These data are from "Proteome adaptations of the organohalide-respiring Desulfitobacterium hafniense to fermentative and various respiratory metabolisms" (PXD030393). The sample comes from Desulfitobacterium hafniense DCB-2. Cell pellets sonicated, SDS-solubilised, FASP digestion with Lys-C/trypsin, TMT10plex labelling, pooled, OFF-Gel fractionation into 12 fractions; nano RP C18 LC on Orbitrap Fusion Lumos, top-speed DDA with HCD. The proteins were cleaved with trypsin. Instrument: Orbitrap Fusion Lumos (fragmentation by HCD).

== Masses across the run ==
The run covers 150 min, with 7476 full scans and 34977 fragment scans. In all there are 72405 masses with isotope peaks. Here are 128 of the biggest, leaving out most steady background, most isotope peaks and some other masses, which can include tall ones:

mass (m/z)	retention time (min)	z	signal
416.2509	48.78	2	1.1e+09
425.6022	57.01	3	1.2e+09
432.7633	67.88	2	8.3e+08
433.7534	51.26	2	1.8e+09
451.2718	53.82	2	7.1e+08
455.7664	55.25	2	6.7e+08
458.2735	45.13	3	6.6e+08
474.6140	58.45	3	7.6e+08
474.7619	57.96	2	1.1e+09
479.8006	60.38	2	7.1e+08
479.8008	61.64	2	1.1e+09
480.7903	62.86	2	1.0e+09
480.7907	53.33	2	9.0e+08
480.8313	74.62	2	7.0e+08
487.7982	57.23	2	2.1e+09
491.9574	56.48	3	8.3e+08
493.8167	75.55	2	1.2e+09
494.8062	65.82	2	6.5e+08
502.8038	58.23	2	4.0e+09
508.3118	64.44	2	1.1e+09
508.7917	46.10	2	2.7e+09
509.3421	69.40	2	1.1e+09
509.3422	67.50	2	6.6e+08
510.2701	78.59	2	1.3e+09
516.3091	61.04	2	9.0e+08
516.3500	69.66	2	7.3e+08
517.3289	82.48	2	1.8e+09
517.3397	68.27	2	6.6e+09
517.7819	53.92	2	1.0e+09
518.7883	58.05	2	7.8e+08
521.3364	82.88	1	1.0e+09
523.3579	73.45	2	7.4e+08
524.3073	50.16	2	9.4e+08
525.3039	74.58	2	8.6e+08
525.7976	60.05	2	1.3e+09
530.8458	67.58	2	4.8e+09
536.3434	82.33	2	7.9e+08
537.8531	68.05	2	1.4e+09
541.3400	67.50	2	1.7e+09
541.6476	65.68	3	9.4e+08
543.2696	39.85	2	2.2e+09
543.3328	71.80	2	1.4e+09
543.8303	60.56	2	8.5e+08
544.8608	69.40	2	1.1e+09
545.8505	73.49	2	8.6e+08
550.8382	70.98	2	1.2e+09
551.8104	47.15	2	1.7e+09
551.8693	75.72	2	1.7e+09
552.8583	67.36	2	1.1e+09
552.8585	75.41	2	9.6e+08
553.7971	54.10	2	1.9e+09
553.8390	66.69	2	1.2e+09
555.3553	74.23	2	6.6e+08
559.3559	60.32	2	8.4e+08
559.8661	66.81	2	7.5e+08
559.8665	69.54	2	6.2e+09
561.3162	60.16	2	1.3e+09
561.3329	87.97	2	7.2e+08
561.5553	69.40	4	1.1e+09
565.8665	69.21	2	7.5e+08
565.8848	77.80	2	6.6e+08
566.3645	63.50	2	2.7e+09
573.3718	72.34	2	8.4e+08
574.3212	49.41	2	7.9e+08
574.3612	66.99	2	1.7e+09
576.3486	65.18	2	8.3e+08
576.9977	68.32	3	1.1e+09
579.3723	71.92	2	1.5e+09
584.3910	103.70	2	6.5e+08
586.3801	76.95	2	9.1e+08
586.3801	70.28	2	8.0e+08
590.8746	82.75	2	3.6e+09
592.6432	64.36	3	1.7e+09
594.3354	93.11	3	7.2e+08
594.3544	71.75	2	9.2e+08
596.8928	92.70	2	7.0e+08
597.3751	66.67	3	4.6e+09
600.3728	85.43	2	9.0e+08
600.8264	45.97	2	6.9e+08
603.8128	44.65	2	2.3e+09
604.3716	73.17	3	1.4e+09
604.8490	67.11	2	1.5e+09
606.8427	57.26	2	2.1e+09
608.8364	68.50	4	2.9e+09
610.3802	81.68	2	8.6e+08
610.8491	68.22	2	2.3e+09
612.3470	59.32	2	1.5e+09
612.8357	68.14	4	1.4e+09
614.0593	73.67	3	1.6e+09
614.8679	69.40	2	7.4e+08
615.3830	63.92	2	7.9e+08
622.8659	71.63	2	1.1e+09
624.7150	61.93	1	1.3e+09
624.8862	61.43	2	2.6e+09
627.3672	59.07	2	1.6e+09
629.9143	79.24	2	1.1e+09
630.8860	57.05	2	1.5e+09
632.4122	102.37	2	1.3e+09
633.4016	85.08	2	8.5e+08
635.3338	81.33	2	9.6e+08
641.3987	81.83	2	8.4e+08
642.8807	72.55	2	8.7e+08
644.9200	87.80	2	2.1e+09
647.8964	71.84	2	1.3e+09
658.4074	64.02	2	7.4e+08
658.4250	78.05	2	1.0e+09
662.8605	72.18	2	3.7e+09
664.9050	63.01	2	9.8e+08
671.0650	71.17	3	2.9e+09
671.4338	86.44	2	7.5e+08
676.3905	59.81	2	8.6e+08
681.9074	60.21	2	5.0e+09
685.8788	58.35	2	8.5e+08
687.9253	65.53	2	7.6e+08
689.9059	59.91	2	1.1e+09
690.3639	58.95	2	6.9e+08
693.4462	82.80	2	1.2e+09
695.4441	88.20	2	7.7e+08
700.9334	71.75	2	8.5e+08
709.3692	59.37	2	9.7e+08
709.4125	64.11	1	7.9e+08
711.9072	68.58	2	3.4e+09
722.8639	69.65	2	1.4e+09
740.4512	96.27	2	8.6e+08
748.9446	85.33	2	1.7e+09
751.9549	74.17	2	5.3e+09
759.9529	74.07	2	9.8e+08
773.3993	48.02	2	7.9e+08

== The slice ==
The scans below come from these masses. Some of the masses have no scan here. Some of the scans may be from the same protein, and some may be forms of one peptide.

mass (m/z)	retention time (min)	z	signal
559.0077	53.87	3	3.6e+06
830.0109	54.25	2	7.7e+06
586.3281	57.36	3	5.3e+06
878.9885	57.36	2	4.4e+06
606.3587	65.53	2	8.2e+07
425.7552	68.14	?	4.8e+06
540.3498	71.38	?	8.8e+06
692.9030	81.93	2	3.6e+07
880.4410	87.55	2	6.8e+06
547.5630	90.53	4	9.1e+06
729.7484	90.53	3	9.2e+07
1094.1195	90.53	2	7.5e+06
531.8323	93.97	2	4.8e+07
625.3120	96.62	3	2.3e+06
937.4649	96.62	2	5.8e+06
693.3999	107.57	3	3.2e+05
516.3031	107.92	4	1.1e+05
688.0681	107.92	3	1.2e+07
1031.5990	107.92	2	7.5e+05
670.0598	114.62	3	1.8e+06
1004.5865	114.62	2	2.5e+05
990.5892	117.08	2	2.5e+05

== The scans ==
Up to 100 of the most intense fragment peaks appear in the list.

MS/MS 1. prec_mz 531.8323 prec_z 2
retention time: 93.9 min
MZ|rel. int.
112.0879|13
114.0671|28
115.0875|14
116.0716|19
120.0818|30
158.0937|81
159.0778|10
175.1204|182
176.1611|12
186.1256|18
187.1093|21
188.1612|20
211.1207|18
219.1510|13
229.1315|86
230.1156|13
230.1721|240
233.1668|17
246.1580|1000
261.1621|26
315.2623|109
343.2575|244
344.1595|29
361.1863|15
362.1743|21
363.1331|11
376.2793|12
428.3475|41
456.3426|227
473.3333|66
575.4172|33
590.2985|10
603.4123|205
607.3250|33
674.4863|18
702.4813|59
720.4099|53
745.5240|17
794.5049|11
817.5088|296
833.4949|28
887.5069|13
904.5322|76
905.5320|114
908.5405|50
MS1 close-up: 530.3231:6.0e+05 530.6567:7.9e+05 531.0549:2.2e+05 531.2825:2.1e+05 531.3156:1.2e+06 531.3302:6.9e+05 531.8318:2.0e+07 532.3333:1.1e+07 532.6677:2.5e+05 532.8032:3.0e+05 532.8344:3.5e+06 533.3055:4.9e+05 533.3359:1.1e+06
Best hit: [TMT6plex]-LIFVDAR (confidence 99%)
Marked peaks: 175.12: y1; 246.16: y2; 361.19: y3; 607.33: y5; 720.41: y6; 343.26: b1; 456.34: b2; 603.41: b3; 702.48: b4; 817.51: b5; 158.09: y1-17; 229.13: y2-17; 344.16: y3-17; 590.30: y5-17; 315.26: a1; 428.35: a2; 575.42: a3; 674.49: a4; 233.17: IF-28 internal; 261.16: IF internal; 362.17: FVD internal; 112.09: immonium R-17; 120.08: immonium F; 230.17: cleaved tag

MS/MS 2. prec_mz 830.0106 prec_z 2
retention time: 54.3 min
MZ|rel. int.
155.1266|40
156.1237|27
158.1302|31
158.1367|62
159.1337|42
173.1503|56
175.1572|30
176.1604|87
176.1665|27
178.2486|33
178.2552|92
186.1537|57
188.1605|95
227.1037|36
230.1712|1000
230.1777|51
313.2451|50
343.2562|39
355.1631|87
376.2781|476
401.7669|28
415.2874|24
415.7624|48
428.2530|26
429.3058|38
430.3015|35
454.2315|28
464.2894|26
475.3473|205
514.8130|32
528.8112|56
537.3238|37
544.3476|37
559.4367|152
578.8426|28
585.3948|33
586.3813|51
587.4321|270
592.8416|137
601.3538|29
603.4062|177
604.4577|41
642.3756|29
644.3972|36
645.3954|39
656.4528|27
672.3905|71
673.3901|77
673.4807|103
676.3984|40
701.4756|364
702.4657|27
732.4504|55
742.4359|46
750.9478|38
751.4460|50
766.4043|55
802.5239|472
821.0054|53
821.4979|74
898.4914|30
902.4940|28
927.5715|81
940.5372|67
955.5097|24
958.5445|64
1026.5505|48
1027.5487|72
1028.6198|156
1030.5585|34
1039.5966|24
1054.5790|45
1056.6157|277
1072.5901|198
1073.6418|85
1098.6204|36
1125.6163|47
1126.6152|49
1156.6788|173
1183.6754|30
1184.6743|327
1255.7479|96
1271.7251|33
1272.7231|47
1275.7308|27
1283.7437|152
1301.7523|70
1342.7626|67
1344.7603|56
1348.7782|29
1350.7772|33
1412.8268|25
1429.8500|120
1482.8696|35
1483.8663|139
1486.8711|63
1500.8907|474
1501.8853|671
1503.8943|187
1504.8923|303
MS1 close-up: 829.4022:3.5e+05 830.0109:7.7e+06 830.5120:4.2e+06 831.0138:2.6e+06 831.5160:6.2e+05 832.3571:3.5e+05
Best hit: [TMT6plex]-K[TMT6plex]NEPEQVK[TMT6plex] (confidence 98%)
Marked peaks: 376.28: y1; 475.35: y2; 603.41: y3; 732.45: y4; 958.54: y6; 1072.59: y7; 587.43: b1; 701.48: b2; 927.57: b4; 464.29: b4^2; 1056.62: b5; 528.81: b5^2; 1184.67: b6; 592.84: b6^2; 1283.74: b7; 642.38: b7^2; 585.39: y3-18; 586.38: y3-17; 940.54: y6-18; 1054.58: y7-18; 1039.60: b5-17; 559.44: a1; 673.48: a2; 802.52: a3; 1028.62: a5; 1156.68: a6; 1255.75: a7; 821.01: parent-18^2; 821.50: parent-17^2; 355.16: PEQ internal; 454.23: PEQV internal; 230.17: cleaved tag

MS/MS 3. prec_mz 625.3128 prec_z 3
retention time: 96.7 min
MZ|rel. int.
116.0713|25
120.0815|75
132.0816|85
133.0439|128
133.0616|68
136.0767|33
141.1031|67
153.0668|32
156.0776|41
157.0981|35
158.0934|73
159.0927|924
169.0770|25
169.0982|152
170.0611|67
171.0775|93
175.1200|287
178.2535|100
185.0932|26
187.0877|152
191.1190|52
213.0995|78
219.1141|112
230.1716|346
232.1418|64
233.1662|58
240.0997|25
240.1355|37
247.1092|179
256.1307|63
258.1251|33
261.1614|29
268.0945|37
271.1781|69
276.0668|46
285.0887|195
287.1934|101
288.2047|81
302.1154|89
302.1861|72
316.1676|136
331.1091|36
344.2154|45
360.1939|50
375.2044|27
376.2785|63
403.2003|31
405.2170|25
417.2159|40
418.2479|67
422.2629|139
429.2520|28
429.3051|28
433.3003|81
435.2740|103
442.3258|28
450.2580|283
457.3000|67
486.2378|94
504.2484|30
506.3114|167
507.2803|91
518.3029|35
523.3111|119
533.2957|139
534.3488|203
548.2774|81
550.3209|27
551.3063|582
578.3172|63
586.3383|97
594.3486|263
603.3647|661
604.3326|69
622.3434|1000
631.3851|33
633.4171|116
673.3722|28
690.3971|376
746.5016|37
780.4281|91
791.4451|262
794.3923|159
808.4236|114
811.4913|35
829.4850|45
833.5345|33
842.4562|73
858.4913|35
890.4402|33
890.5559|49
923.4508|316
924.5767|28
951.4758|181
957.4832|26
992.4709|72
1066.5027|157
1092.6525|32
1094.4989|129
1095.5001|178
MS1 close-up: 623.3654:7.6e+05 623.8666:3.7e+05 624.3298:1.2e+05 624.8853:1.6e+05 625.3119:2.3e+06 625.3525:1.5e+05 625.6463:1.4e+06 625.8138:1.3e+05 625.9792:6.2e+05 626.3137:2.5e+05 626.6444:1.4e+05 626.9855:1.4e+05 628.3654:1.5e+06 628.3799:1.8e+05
Best hit: [TMT6plex]-GYTAWDC[Carbamidomethyl]TSPAFLR (confidence 99%)
Marked peaks: 175.12: y1; 288.20: y2; 435.27: y3; 506.31: y4; 603.36: y5; 302.19: y5^2; 690.40: y6; 791.45: y7; 951.48: y8; 1066.50: y9; 287.19: b1; 450.26: b2; 551.31: b3; 622.34: b4; 808.42: b5; 923.45: b6; 158.09: y1-17; 271.18: y2-17; 418.25: y3-17; 586.34: y5-17; 673.37: y6-17; 533.30: b3-18; 604.33: b4-18; 422.26: a2; 523.31: a3; 594.35: a4; 780.43: a5; 141.10: PA-28 internal; 157.10: SP-28 internal; 169.10: PA internal; 185.09: SP internal; 191.12: AF-28 internal; 219.11: AF internal; 233.17: FL-28 internal; 256.13: SPA internal; 258.13: AW internal; 261.16: FL internal; 276.07: DC[Carbamidomethyl] internal; 302.12: WD internal; 316.17: PAF internal; 403.20: SPAF internal; 429.25: PAFL internal; 120.08: immonium F; 133.04: immonium C(cam); 136.08: immonium Y; 159.09: immonium W; 230.17: cleaved tag

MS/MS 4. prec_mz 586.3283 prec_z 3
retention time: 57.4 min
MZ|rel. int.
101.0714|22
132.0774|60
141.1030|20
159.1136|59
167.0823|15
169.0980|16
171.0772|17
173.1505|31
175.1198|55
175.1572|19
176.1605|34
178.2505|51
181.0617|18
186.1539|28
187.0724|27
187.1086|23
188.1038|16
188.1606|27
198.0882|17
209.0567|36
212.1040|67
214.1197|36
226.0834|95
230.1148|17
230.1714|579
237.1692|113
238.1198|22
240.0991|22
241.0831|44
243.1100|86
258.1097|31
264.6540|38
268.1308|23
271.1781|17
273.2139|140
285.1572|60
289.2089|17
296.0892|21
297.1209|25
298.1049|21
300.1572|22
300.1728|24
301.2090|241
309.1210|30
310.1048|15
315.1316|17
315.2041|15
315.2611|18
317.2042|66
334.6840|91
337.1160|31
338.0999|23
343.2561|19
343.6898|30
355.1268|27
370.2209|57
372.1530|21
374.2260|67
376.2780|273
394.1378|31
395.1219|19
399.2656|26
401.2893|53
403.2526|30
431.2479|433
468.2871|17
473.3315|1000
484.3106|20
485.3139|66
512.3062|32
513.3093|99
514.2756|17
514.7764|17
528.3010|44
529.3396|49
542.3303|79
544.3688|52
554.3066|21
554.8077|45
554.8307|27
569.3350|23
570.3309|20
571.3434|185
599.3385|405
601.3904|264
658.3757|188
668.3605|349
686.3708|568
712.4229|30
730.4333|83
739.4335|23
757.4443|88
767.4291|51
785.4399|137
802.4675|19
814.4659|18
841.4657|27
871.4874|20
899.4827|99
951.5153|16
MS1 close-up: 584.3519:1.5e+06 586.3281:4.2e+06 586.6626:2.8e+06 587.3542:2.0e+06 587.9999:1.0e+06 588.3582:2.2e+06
Best hit: [TMT6plex]-SGGPASVNQEGAPK[TMT6plex] (confidence 99%)
Marked peaks: 376.28: y1; 473.33: y2; 237.17: y2^2; 544.37: y3; 601.39: y4; 730.43: y5; 317.20: b1; 374.23: b2; 431.25: b3; 528.30: b4; 599.34: b5; 686.37: b6; 785.44: b7; 899.48: b8; 712.42: y5-18; 841.47: y6-17; 668.36: b6-18; 767.43: b7-18; 289.21: a1; 403.25: a3; 571.34: a5; 658.38: a6; 757.44: a7; 871.49: a8; 141.10: PA-28 internal; 159.11: SV-28 internal; 169.10: PA internal; 187.07: EG internal; 187.11: SV internal; 212.10: GGP internal; 214.12: VN internal; 230.11: QE-28 internal; 240.10: QE-18 internal; 243.11: NQ internal; 258.11: QE internal; 297.12: QEG-18 internal; 315.13: QEG internal; 372.15: NQE internal; 101.07: immonium Q; 230.17: cleaved tag

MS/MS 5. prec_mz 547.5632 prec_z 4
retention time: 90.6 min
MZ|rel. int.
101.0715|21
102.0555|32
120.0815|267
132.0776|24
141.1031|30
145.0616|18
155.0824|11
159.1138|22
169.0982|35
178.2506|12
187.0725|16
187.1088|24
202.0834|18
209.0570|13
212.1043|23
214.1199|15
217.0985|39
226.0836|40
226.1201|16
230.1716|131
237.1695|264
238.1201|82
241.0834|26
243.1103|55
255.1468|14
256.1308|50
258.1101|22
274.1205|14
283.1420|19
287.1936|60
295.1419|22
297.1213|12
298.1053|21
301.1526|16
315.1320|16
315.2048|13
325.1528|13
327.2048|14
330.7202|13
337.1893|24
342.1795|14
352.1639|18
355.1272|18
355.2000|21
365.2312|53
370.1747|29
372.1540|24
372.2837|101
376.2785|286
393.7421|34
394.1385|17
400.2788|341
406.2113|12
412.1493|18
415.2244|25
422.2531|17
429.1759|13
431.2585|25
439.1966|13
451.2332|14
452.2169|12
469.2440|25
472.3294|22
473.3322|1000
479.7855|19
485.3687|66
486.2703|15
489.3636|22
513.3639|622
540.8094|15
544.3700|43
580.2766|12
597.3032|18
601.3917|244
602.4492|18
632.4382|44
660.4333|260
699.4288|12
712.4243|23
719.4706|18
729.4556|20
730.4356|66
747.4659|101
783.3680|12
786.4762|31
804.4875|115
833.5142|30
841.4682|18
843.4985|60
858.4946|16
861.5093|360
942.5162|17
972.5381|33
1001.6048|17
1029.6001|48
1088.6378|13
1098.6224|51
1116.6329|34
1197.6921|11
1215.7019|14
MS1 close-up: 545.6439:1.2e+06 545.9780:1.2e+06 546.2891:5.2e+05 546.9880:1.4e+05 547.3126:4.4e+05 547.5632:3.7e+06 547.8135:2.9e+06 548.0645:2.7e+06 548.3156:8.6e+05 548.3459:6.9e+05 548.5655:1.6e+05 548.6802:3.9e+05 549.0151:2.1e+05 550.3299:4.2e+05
Against scan 4, this peptide measures about 430.26 Da heavier. Recurring here: scan 4's y1, y2, y2^2, y3, y4 and y5. Moved by the same mass: that scan's b1 to 747.47 (b5 here), b2 to 804.49 (b6 here), b3 to 861.51 (b7 here), b5 to 1029.60 (b9 here), b6 to 1116.63 (b10 here).
Best hit: [TMT6plex]-GIIFSGGPASVNQEGAPK[TMT6plex] (confidence 99%)
Marked peaks: 376.28: y1; 473.33: y2; 237.17: y2^2; 544.37: y3; 601.39: y4; 730.44: y5; 858.49: y6; 972.54: y7; 287.19: b1; 400.28: b2; 513.36: b3; 660.43: b4; 747.47: b5; 804.49: b6; 861.51: b7; 1029.60: b9; 1116.63: b10; 1215.70: b11; 712.42: y5-18; 841.47: y6-17; 942.52: y17-17^2; 729.46: b5-18; 786.48: b6-18; 843.50: b7-18; 1098.62: b10-18; 1197.69: b11-18; 372.28: a2; 485.37: a3; 632.44: a4; 719.47: a5; 833.51: a7; 1001.60: a9; 1088.64: a10; 141.10: PA-28 internal; 145.06: SG internal; 155.08: GP internal; 159.11: SV-28 internal; 169.10: PA internal; 187.07: EG internal; 187.11: SV internal; 202.08: SGG internal; 212.10: GGP internal; 214.12: VN internal; 226.12: GPA internal; 238.12: PAS-18 internal; 243.11: NQ internal; 256.13: PAS internal; 258.11: QE internal; 283.14: GGPA internal; 297.12: QEG-18 internal; 301.15: SVN internal; 315.13: QEG internal; 342.18: VNQ internal; 355.20: PASV internal; 372.15: NQE internal; 429.18: NQEG internal; 469.24: PASVN internal; 597.30: PASVNQ internal; 101.07: immonium Q; 102.06: immonium E; 120.08: immonium F; 230.17: cleaved tag

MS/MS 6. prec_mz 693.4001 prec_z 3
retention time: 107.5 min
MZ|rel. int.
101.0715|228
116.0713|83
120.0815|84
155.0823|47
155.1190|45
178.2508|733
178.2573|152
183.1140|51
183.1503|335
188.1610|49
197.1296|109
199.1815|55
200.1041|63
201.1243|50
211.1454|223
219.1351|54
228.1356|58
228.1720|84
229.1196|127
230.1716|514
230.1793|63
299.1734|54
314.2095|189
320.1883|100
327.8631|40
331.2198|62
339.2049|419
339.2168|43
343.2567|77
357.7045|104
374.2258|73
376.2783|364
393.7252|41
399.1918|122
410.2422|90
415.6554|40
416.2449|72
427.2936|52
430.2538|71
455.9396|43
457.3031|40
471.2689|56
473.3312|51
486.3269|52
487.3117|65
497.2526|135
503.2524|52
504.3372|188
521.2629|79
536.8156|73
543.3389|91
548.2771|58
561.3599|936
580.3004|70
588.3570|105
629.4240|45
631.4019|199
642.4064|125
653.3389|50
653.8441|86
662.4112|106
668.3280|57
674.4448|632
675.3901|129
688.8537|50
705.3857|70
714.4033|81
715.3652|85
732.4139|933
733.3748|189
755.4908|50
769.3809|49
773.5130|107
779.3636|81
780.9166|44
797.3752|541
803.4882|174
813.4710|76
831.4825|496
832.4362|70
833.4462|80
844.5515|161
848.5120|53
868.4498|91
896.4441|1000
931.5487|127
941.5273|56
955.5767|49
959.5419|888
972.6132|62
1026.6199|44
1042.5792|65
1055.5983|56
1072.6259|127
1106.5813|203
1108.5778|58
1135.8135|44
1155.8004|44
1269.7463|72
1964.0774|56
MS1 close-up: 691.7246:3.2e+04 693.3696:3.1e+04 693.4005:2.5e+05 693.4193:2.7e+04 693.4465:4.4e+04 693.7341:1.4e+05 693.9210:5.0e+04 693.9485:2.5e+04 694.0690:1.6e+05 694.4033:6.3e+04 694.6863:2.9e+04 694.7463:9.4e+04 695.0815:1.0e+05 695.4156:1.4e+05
Best hit: [TMT6plex]-QM[Dioxidation]FEVPIQAVIGQK[TMT6plex] (confidence 90%)
Marked peaks: 376.28: y1; 504.34: y2; 561.36: y3; 674.44: y4; 773.51: y5; 844.55: y6; 972.61: y7; 521.26: b2; 668.33: b3; 797.38: b4; 896.44: b5; 1106.58: b7; 486.33: y2-18; 487.31: y2-17; 955.58: y7-17; 503.25: b2-18; 779.36: b4-18; 769.38: a4; 868.45: a5; 299.17: QAV internal; 339.20: PIQ internal; 410.24: PIQA internal; 101.07: immonium Q; 120.08: immonium F; 230.17: cleaved tag

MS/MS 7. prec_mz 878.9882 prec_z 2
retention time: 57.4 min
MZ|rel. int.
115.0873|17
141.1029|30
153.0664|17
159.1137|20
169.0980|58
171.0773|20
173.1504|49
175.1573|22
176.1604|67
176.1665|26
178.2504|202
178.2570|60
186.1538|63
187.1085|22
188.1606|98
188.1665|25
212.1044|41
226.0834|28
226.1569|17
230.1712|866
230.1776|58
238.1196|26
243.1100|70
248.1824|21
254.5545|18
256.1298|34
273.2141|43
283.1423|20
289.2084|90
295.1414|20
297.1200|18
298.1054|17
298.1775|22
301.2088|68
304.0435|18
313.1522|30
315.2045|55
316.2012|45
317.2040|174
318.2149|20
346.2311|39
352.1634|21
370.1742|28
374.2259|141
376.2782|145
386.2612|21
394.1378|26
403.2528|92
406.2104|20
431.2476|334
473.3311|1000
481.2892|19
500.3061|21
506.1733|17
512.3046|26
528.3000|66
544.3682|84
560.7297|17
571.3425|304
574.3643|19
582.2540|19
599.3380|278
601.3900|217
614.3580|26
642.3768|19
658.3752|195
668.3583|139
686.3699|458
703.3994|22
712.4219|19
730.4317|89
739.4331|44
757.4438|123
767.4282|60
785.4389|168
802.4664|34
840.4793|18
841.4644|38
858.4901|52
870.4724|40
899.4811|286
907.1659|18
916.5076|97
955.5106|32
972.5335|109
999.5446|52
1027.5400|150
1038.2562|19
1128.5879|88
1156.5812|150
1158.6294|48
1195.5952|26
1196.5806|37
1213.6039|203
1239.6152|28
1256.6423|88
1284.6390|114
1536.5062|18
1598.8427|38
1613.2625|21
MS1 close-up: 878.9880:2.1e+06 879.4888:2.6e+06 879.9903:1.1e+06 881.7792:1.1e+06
Same neutral mass as scan 4, at another charge and at about the same time. The peaks in common include scan 4's b6, b7, b8, y1, y2, y3, y4 and y5.
Best hit: [TMT6plex]-SGGPASVNQEGAPK[TMT6plex] (confidence 99%)
Marked peaks: 376.28: y1; 473.33: y2; 544.37: y3; 601.39: y4; 730.43: y5; 858.49: y6; 972.53: y7; 1158.63: y9; 317.20: b1; 374.23: b2; 431.25: b3; 528.30: b4; 599.34: b5; 686.37: b6; 785.44: b7; 899.48: b8; 1027.54: b9; 1156.58: b10; 1213.60: b11; 1284.64: b12; 712.42: y5-18; 840.48: y6-18; 841.46: y6-17; 955.51: y7-17; 668.36: b6-18; 767.43: b7-18; 1195.60: b11-18; 1196.58: b11-17; 289.21: a1; 346.23: a2; 403.25: a3; 500.31: a4; 571.34: a5; 658.38: a6; 757.44: a7; 999.54: a9; 1128.59: a10; 1256.64: a12; 870.47: parent-17^2; 141.10: PA-28 internal; 159.11: SV-28 internal; 169.10: PA internal; 187.11: SV internal; 212.10: GGP internal; 238.12: PAS-18 internal; 243.11: NQ internal; 256.13: PAS internal; 283.14: GGPA internal; 313.15: GPAS internal; 230.17: cleaved tag

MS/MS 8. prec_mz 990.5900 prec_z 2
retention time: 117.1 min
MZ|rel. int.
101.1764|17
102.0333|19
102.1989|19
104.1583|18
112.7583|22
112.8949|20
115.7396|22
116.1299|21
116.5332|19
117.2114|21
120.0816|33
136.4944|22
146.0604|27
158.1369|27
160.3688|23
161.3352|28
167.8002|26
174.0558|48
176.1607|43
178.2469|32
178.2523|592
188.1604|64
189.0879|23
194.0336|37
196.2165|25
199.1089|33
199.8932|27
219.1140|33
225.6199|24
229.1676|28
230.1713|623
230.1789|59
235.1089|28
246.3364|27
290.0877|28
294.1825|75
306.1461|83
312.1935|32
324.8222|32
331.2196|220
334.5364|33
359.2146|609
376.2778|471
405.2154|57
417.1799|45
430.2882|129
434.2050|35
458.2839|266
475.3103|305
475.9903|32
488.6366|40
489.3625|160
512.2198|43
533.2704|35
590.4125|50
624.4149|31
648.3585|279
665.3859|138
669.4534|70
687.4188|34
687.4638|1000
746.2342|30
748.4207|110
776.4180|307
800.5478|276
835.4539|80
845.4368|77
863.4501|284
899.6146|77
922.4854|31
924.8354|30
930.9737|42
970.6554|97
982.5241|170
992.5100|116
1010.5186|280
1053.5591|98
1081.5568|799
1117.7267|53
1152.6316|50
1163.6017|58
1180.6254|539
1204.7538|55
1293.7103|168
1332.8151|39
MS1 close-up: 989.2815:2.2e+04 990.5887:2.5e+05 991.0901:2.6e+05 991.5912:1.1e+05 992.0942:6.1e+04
Best hit: [TMT6plex]-EVW[Trp->Kynurenin]QSFAVLPTIK[TMT6plex] (confidence 90%)
Marked peaks: 376.28: y1; 489.36: y2; 590.41: y3; 687.46: y4; 800.55: y5; 899.61: y6; 970.66: y7; 1117.73: y8; 1204.75: y9; 1332.82: y10; 359.21: b1; 458.28: b2; 648.36: b3; 776.42: b4; 863.45: b5; 1010.52: b6; 1081.56: b7; 1180.63: b8; 1293.71: b9; 669.45: y4-18; 845.44: b5-18; 992.51: b6-18; 1163.60: b8-17; 331.22: a1; 430.29: a2; 748.42: a4; 835.45: a5; 982.52: a6; 1053.56: a7; 1152.63: a8; 199.11: PT internal; 219.11: FA internal; 235.11: SF internal; 294.18: LPT-18 internal; 306.15: SFA internal; 312.19: LPT internal; 405.22: SFAV internal; 434.21: QSFA internal; 120.08: immonium F; 230.17: cleaved tag

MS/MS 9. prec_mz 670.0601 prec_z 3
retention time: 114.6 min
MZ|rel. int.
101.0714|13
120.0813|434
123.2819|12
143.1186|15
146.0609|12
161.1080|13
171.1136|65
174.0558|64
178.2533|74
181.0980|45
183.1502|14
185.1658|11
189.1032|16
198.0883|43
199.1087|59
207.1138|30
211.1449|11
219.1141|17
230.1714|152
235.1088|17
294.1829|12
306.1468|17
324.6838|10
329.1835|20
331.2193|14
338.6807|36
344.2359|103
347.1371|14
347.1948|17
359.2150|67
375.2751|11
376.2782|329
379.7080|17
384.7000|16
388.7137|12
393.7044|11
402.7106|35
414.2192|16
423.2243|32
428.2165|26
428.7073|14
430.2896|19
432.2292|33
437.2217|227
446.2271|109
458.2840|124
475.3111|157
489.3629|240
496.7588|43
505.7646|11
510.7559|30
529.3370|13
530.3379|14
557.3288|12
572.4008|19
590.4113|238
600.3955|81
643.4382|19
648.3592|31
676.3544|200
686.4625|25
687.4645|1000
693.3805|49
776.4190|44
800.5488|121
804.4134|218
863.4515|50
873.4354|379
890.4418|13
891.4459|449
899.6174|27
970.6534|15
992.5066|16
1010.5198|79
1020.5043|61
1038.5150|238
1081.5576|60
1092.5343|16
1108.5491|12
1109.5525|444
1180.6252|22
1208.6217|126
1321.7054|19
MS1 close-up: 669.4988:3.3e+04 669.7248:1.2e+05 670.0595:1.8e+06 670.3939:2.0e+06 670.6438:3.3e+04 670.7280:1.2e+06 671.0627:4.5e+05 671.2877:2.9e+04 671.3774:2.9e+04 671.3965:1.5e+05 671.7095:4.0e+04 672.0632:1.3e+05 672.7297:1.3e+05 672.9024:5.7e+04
Against scan 8, the neutral mass is about 27.99 Da heavier. The peaks in common include scan 8's b2, y1, y2, y3, y4, y5, y6 and y7. Shifted by that mass: that scan's b3 to 676.35, b4 to 804.41, b5 to 891.45, b6 to 1038.52, b7 to 1109.55.
Best hit: [TMT6plex]-EVW[Dioxidation]QSFAVLPTIK[TMT6plex] (confidence 90%)
Marked peaks: 376.28: y1; 489.36: y2; 590.41: y3; 687.46: y4; 344.24: y4^2; 800.55: y5; 899.62: y6; 970.65: y7; 359.22: b1; 458.28: b2; 676.35: b3; 804.41: b4; 891.45: b5; 1038.52: b6; 1109.55: b7; 1208.62: b8; 1321.71: b9; 572.40: y3-18; 873.44: b5-18; 1020.50: b6-18; 1092.53: b7-17; 331.22: a1; 430.29: a2; 648.36: a3; 776.42: a4; 863.45: a5; 1010.52: a6; 1081.56: a7; 1180.63: a8; 143.12: AV-28 internal; 171.11: AV internal; 181.10: PT-18 internal; 183.15: LP-28 internal; 199.11: PT internal; 207.11: SF-28 internal; 211.14: LP internal; 219.11: FA internal; 235.11: SF internal; 306.15: SFA internal; 347.14: W[Dioxidation]Q internal; 101.07: immonium Q; 120.08: immonium F; 230.17: cleaved tag

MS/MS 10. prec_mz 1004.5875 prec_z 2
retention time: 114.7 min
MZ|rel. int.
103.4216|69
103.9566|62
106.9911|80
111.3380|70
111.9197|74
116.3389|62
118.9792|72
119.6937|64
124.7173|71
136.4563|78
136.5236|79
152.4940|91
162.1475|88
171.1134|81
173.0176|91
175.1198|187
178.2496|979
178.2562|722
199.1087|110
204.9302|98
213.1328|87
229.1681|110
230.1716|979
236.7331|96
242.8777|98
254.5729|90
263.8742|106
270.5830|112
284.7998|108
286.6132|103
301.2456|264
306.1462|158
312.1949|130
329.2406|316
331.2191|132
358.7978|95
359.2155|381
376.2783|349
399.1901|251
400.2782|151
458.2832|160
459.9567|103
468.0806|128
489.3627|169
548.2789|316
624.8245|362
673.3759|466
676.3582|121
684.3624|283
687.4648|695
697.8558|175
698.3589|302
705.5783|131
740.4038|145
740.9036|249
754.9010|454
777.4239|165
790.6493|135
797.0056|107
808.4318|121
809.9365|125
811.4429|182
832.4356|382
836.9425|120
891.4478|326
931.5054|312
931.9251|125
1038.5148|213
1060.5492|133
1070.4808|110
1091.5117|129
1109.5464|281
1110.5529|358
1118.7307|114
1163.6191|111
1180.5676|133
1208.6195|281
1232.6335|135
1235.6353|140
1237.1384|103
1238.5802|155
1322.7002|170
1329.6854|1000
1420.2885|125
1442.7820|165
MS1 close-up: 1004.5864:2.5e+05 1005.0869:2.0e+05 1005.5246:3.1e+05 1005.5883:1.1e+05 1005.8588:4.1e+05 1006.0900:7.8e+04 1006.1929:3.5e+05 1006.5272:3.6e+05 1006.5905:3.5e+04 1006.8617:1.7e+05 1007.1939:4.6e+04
The same neutral mass as scan 9, in a different charge state and at about the same time. Shared peaks include that scan's b3, b5, b6, b7, b8, y1, y2 and y4.
Best hit: [TMT6plex]-EVW[Dioxidation]QSFAVLPTIK[TMT6plex] (confidence 90%)
Marked peaks: 376.28: y1; 489.36: y2; 687.46: y4; 359.22: b1; 458.28: b2; 676.36: b3; 891.45: b5; 1038.51: b6; 1109.55: b7; 1208.62: b8; 331.22: a1; 230.17: cleaved tag; 1110.55: b7 13C

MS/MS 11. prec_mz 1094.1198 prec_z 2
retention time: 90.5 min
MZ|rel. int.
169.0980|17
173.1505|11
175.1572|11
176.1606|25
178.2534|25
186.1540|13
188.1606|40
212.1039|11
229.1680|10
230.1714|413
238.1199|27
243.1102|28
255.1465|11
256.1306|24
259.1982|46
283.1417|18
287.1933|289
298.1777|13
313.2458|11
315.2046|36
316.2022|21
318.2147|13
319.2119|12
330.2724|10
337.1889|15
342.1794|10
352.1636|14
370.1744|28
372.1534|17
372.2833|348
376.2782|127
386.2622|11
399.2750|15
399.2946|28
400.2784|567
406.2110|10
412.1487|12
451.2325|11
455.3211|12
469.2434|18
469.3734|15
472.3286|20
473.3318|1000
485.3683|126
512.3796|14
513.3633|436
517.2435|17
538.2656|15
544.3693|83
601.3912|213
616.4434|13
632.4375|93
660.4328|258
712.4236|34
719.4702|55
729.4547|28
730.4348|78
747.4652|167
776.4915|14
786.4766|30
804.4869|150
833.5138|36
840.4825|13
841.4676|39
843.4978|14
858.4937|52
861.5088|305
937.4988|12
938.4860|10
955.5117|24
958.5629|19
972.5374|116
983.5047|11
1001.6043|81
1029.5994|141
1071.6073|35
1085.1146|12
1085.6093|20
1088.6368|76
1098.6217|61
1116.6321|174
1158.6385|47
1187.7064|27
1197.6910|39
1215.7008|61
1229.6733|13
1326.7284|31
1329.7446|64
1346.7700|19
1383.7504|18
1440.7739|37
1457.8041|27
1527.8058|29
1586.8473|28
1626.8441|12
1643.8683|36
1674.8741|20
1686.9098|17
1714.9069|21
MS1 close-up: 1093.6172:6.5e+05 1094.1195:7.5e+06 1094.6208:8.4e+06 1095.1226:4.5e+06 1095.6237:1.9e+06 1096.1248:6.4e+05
Same neutral mass as scan 5, at another charge and at about the same time. Recurring here: that scan's b11, y1, y2, y3, y4, y5, y6 and y7.
Best hit: [TMT6plex]-GIIFSGGPASVNQEGAPK[TMT6plex] (confidence 99%)
Marked peaks: 376.28: y1; 473.33: y2; 544.37: y3; 601.39: y4; 730.43: y5; 858.49: y6; 972.54: y7; 1071.61: y8; 1158.64: y9; 1229.67: y10; 1326.73: y11; 1383.75: y12; 1440.77: y13; 1527.81: y14; 1674.87: y15; 287.19: b1; 400.28: b2; 513.36: b3; 660.43: b4; 747.47: b5; 804.49: b6; 861.51: b7; 958.56: b8; 1029.60: b9; 1116.63: b10; 1215.70: b11; 1329.74: b12; 1457.80: b13; 1586.85: b14; 1643.87: b15; 1714.91: b16; 455.32: y2-18; 712.42: y5-18; 840.48: y6-18; 841.47: y6-17; 955.51: y7-17; 729.45: b5-18; 786.48: b6-18; 843.50: b7-18; 1098.62: b10-18; 1197.69: b11-18; 1626.84: b15-17; 259.20: a1; 372.28: a2; 485.37: a3; 632.44: a4; 719.47: a5; 776.49: a6; 833.51: a7; 1001.60: a9; 1088.64: a10; 1187.71: a11; 1686.91: a16; 1085.11: parent-18^2; 1085.61: parent-17^2; 169.10: PA internal; 212.10: GGP internal; 238.12: PAS-18 internal; 243.11: NQ internal; 256.13: PAS internal; 283.14: GGPA internal; 342.18: VNQ internal; 372.15: NQE internal; 469.24: PASVN internal; 230.17: cleaved tag

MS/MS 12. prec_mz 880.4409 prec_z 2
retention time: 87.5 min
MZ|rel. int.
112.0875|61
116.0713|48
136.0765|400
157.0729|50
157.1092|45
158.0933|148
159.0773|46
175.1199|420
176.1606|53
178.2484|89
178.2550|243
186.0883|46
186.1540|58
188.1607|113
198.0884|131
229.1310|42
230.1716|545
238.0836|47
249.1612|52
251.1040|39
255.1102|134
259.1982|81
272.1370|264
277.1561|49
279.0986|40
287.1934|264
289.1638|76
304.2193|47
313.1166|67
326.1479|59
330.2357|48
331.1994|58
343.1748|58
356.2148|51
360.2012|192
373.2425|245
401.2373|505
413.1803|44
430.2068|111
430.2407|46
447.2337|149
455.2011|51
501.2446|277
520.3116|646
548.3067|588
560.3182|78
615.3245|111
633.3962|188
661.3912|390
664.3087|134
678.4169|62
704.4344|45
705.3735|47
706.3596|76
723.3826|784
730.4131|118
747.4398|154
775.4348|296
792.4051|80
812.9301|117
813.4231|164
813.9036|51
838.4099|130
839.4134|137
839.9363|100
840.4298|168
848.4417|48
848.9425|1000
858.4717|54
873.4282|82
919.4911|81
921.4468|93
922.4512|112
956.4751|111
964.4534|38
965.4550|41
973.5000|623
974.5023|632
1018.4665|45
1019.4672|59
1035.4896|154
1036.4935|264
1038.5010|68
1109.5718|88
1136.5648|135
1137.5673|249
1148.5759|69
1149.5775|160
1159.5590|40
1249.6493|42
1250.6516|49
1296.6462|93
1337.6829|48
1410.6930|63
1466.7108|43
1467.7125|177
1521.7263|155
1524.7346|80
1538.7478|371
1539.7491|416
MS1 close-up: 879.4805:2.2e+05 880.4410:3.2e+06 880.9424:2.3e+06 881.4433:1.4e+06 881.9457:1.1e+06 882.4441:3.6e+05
Best hit: [TMT6plex]-GNFLNM[Oxidation]DYLSANR (confidence 99%)
Marked peaks: 175.12: y1; 289.16: y2; 360.20: y3; 447.23: y4; 560.32: y5; 723.38: y6; 838.41: y7; 287.19: b1; 401.24: b2; 548.31: b3; 661.39: b4; 775.43: b5; 157.11: y1-18; 158.09: y1-17; 272.14: y2-17; 343.17: y3-17; 430.21: y4-17; 705.37: y6-18; 706.36: y6-17; 921.45: y8-64; 1035.49: y9-64; 1148.58: y10-64; 858.47: b6-64; 973.50: b7-64; 1136.56: b8-64; 1249.65: b9-64; 259.20: a1; 373.24: a2; 520.31: a3; 633.40: a4; 747.44: a5; 848.44: parent-64^2; 112.09: immonium R-17; 136.08: immonium Y; 230.17: cleaved tag; 839.41: y7 13C; 974.50: b7-64 13C; 1250.65: b9-64 13C

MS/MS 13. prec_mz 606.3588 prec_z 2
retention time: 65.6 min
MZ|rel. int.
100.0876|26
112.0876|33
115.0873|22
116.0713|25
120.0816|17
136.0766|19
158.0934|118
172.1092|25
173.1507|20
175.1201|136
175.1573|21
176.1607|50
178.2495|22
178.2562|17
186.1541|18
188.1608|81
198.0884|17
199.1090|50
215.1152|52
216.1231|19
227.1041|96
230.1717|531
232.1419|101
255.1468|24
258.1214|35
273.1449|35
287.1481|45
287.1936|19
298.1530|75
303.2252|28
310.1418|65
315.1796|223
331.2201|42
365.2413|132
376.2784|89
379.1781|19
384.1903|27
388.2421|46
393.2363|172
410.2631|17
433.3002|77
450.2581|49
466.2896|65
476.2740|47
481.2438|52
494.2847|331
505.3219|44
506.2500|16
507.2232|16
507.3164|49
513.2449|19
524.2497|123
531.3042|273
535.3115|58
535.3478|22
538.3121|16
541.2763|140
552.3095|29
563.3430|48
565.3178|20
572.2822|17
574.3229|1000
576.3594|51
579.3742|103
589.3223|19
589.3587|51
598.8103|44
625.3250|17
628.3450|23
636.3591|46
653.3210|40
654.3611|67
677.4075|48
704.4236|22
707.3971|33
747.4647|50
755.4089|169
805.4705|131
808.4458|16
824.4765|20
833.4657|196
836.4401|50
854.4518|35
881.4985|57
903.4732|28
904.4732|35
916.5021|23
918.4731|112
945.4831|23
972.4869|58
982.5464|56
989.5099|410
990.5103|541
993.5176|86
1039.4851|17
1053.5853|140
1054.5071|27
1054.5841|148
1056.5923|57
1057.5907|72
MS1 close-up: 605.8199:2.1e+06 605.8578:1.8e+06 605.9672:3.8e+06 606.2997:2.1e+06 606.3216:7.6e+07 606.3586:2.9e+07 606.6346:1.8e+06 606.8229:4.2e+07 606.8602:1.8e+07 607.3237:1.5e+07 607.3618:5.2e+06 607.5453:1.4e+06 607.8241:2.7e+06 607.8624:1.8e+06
Best hit: [TMT6plex]-TGFTAEK[TMT6plex] (confidence 80%)
Marked peaks: 376.28: y1; 505.32: y2; 576.36: y3; 677.41: y4; 824.48: y5; 881.50: y6; 331.22: b1; 388.24: b2; 535.31: b3; 636.36: b4; 707.40: b5; 836.44: b6; 303.23: a1; 507.32: a3; 808.45: a6; 120.08: immonium F; 230.17: cleaved tag

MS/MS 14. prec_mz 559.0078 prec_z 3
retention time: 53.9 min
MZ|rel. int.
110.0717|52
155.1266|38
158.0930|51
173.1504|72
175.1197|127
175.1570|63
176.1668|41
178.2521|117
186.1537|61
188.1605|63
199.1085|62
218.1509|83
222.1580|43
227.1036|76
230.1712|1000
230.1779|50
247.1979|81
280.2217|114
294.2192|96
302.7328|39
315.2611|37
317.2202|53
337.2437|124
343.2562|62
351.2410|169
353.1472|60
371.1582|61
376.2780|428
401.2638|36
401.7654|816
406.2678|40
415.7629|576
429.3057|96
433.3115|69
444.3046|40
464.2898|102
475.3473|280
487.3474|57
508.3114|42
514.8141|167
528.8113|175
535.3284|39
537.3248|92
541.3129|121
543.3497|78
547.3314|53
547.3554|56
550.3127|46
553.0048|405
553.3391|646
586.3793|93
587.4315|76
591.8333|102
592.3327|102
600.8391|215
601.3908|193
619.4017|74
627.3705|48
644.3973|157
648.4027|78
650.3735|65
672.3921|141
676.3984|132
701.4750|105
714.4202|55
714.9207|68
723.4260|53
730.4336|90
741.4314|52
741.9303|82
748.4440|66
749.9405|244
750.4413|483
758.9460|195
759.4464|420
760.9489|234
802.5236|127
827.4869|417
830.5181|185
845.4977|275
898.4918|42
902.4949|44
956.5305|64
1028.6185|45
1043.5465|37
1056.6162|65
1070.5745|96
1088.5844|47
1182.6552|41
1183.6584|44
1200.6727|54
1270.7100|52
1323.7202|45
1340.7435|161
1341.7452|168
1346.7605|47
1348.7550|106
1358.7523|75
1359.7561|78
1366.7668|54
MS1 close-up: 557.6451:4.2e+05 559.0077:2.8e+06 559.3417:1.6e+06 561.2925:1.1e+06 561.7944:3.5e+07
Best hit: not identified

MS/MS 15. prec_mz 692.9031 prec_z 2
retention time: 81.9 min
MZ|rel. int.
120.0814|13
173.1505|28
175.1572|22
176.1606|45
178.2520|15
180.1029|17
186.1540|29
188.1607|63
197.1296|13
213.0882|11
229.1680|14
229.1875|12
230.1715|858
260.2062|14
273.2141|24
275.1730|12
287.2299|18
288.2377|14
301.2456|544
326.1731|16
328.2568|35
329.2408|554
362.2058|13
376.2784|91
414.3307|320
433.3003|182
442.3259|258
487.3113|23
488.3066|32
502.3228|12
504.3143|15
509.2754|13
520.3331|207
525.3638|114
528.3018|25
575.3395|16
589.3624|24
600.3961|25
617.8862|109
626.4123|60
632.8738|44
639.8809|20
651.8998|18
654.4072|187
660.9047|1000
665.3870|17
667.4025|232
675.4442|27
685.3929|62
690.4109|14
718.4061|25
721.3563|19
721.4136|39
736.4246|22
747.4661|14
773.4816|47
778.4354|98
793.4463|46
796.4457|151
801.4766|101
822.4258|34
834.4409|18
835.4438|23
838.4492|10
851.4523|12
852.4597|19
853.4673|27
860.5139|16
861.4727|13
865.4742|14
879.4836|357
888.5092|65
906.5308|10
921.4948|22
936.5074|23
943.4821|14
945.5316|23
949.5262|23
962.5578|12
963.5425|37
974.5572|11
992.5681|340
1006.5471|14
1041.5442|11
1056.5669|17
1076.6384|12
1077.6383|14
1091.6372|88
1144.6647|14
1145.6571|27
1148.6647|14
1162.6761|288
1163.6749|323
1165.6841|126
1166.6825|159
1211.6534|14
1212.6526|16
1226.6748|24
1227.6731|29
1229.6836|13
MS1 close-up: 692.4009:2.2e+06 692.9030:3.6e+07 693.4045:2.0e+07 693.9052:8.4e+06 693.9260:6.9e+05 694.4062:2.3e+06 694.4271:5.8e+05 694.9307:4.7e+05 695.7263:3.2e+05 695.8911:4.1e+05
Best hit: [TMT6plex]-VIM[Oxidation]EFSGK[TMT6plex] (confidence 99%)
Marked peaks: 376.28: y1; 433.30: y2; 520.33: y3; 667.40: y4; 796.45: y5; 943.48: y6; 1056.57: y7; 329.24: b1; 442.33: b2; 589.36: b3; 718.41: b4; 865.47: b5; 502.32: y3-18; 778.44: y5-18; 879.48: y6-64; 992.57: y7-64; 525.36: b3-64; 654.41: b4-64; 801.48: b5-64; 888.51: b6-64; 945.53: b7-64; 301.25: a1; 414.33: a2; 690.41: a4; 660.90: parent-64^2; 120.08: immonium F; 230.17: cleaved tag

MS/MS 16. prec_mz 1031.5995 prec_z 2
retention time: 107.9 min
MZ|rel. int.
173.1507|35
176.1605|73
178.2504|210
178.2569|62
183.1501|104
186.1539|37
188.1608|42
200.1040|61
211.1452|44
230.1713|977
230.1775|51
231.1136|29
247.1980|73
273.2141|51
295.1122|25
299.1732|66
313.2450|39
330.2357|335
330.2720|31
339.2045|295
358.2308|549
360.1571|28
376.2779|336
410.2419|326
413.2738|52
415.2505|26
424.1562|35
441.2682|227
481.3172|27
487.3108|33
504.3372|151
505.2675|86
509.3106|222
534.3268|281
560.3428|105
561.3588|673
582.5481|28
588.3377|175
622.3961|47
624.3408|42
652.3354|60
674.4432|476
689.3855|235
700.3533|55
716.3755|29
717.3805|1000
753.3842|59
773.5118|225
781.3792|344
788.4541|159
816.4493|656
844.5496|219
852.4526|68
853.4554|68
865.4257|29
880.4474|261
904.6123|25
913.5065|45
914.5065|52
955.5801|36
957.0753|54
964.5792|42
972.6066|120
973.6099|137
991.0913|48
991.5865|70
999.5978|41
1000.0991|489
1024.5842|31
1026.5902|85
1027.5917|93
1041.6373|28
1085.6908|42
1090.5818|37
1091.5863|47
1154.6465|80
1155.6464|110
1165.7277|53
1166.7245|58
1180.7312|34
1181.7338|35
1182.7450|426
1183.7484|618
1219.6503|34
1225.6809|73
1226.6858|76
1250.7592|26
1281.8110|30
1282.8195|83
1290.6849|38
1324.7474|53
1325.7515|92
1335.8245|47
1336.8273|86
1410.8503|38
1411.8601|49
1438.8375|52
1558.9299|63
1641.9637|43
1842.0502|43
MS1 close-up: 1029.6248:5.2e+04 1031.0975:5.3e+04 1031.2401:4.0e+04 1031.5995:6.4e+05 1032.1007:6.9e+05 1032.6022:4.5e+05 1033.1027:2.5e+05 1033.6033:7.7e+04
Relative to scan 6, the neutral mass is about 15.99 Da lighter. Shared peaks include scan 6's y1, y2, y3, y4, y5, y6 and y7. Shifted by that mass: scan 6's b2 to 505.27, b3 to 652.34, b4 to 781.38, b5 to 880.45, b7 to 1090.58.
Best hit: [TMT6plex]-QM[Oxidation]FEVPIQAVIGQK[TMT6plex] (confidence 99%)
Marked peaks: 376.28: y1; 504.34: y2; 561.36: y3; 674.44: y4; 773.51: y5; 844.55: y6; 972.61: y7; 1085.69: y8; 1182.75: y9; 1281.81: y10; 1410.85: y11; 358.23: b1; 505.27: b2; 652.34: b3; 781.38: b4; 880.45: b5; 1090.58: b7; 487.31: y2-17; 955.58: y7-17; 1165.73: y9-17; 441.27: b2-64; 588.34: b3-64; 717.38: b4-64; 816.45: b5-64; 913.51: b6-64; 1026.59: b7-64; 1154.65: b8-64; 1225.68: b9-64; 1324.75: b10-64; 330.24: a1; 624.34: a3; 753.38: a4; 852.45: a5; 999.60: parent-64^2; 299.17: QAV internal; 339.20: PIQ internal; 410.24: PIQA internal; 424.16: M[Oxidation]FE internal; 509.31: PIQAV internal; 622.40: PIQAVI internal; 230.17: cleaved tag; 853.46: a5 13C; 914.51: b6-64 13C; 973.61: y7 13C; 1027.59: b7-64 13C; 1091.59: b7 13C; 1155.65: b8-64 13C; 1166.72: y9-17 13C; 1183.75: y9 13C; 1226.69: b9-64 13C; 1411.86: y11 13C

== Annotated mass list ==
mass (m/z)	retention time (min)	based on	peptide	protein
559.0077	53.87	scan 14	not assigned	-
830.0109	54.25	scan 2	[TMT6plex]-K[TMT6plex]NEPEQVK[TMT6plex]	guaA
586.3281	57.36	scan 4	[TMT6plex]-SGGPASVNQEGAPK[TMT6plex]	guaA
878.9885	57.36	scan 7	[TMT6plex]-SGGPASVNQEGAPK[TMT6plex]	guaA
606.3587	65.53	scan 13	[TMT6plex]-TGFTAEK[TMT6plex] (uncertain)	Glutamine synthetase catalytic region (B8G265), if the peptide is right
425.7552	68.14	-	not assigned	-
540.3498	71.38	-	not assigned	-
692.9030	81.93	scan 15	[TMT6plex]-VIM[Oxidation]EFSGK[TMT6plex]	Glutamine synthetase catalytic region (B8G265)
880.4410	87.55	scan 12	[TMT6plex]-GNFLNM[Oxidation]DYLSANR	lepA
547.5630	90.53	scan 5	[TMT6plex]-GIIFSGGPASVNQEGAPK[TMT6plex]	guaA
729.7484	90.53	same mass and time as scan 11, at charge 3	[TMT6plex]-GIIFSGGPASVNQEGAPK[TMT6plex]	guaA
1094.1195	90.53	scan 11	[TMT6plex]-GIIFSGGPASVNQEGAPK[TMT6plex]	guaA
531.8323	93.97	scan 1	[TMT6plex]-LIFVDAR	guaA
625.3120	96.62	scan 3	[TMT6plex]-GYTAWDC[Carbamidomethyl]TSPAFLR	Glutamine synthetase catalytic region (B8G265)
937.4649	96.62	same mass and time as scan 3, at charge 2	[TMT6plex]-GYTAWDC[Carbamidomethyl]TSPAFLR	Glutamine synthetase catalytic region (B8G265)
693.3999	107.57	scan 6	[TMT6plex]-QM[Dioxidation]FEVPIQAVIGQK[TMT6plex]	lepA
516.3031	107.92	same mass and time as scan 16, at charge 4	[TMT6plex]-QM[Oxidation]FEVPIQAVIGQK[TMT6plex]	lepA
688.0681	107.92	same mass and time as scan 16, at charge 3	[TMT6plex]-QM[Oxidation]FEVPIQAVIGQK[TMT6plex]	lepA
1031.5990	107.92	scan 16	[TMT6plex]-QM[Oxidation]FEVPIQAVIGQK[TMT6plex]	lepA
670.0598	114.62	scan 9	[TMT6plex]-EVW[Dioxidation]QSFAVLPTIK[TMT6plex]	guaA
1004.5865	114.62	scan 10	[TMT6plex]-EVW[Dioxidation]QSFAVLPTIK[TMT6plex]	guaA
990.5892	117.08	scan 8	[TMT6plex]-EVW[Trp->Kynurenin]QSFAVLPTIK[TMT6plex]	guaA

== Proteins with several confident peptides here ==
- Scans 1, 2, 4, 5, 7, 8, 9, 10 and 11: 5 peptides of GMP synthase [glutamine-hydrolyzing] (guaA, B8FNW7). These scans cover residues 49-66, 255-262, 273-279 and 428-440 of its 510 residues.
- Scans 3 and 15: 2 peptides of Glutamine synthetase catalytic region (Dhaf_1327, B8G265). These scans cover residues 87-94 and 119-132 of its 697 residues. Scan 13 may belong here too.
- Scans 6, 12 and 16: 2 peptides of Elongation factor 4 (lepA, B8FUP2). These scans cover residues 431-443 and 527-540 of its 601 residues.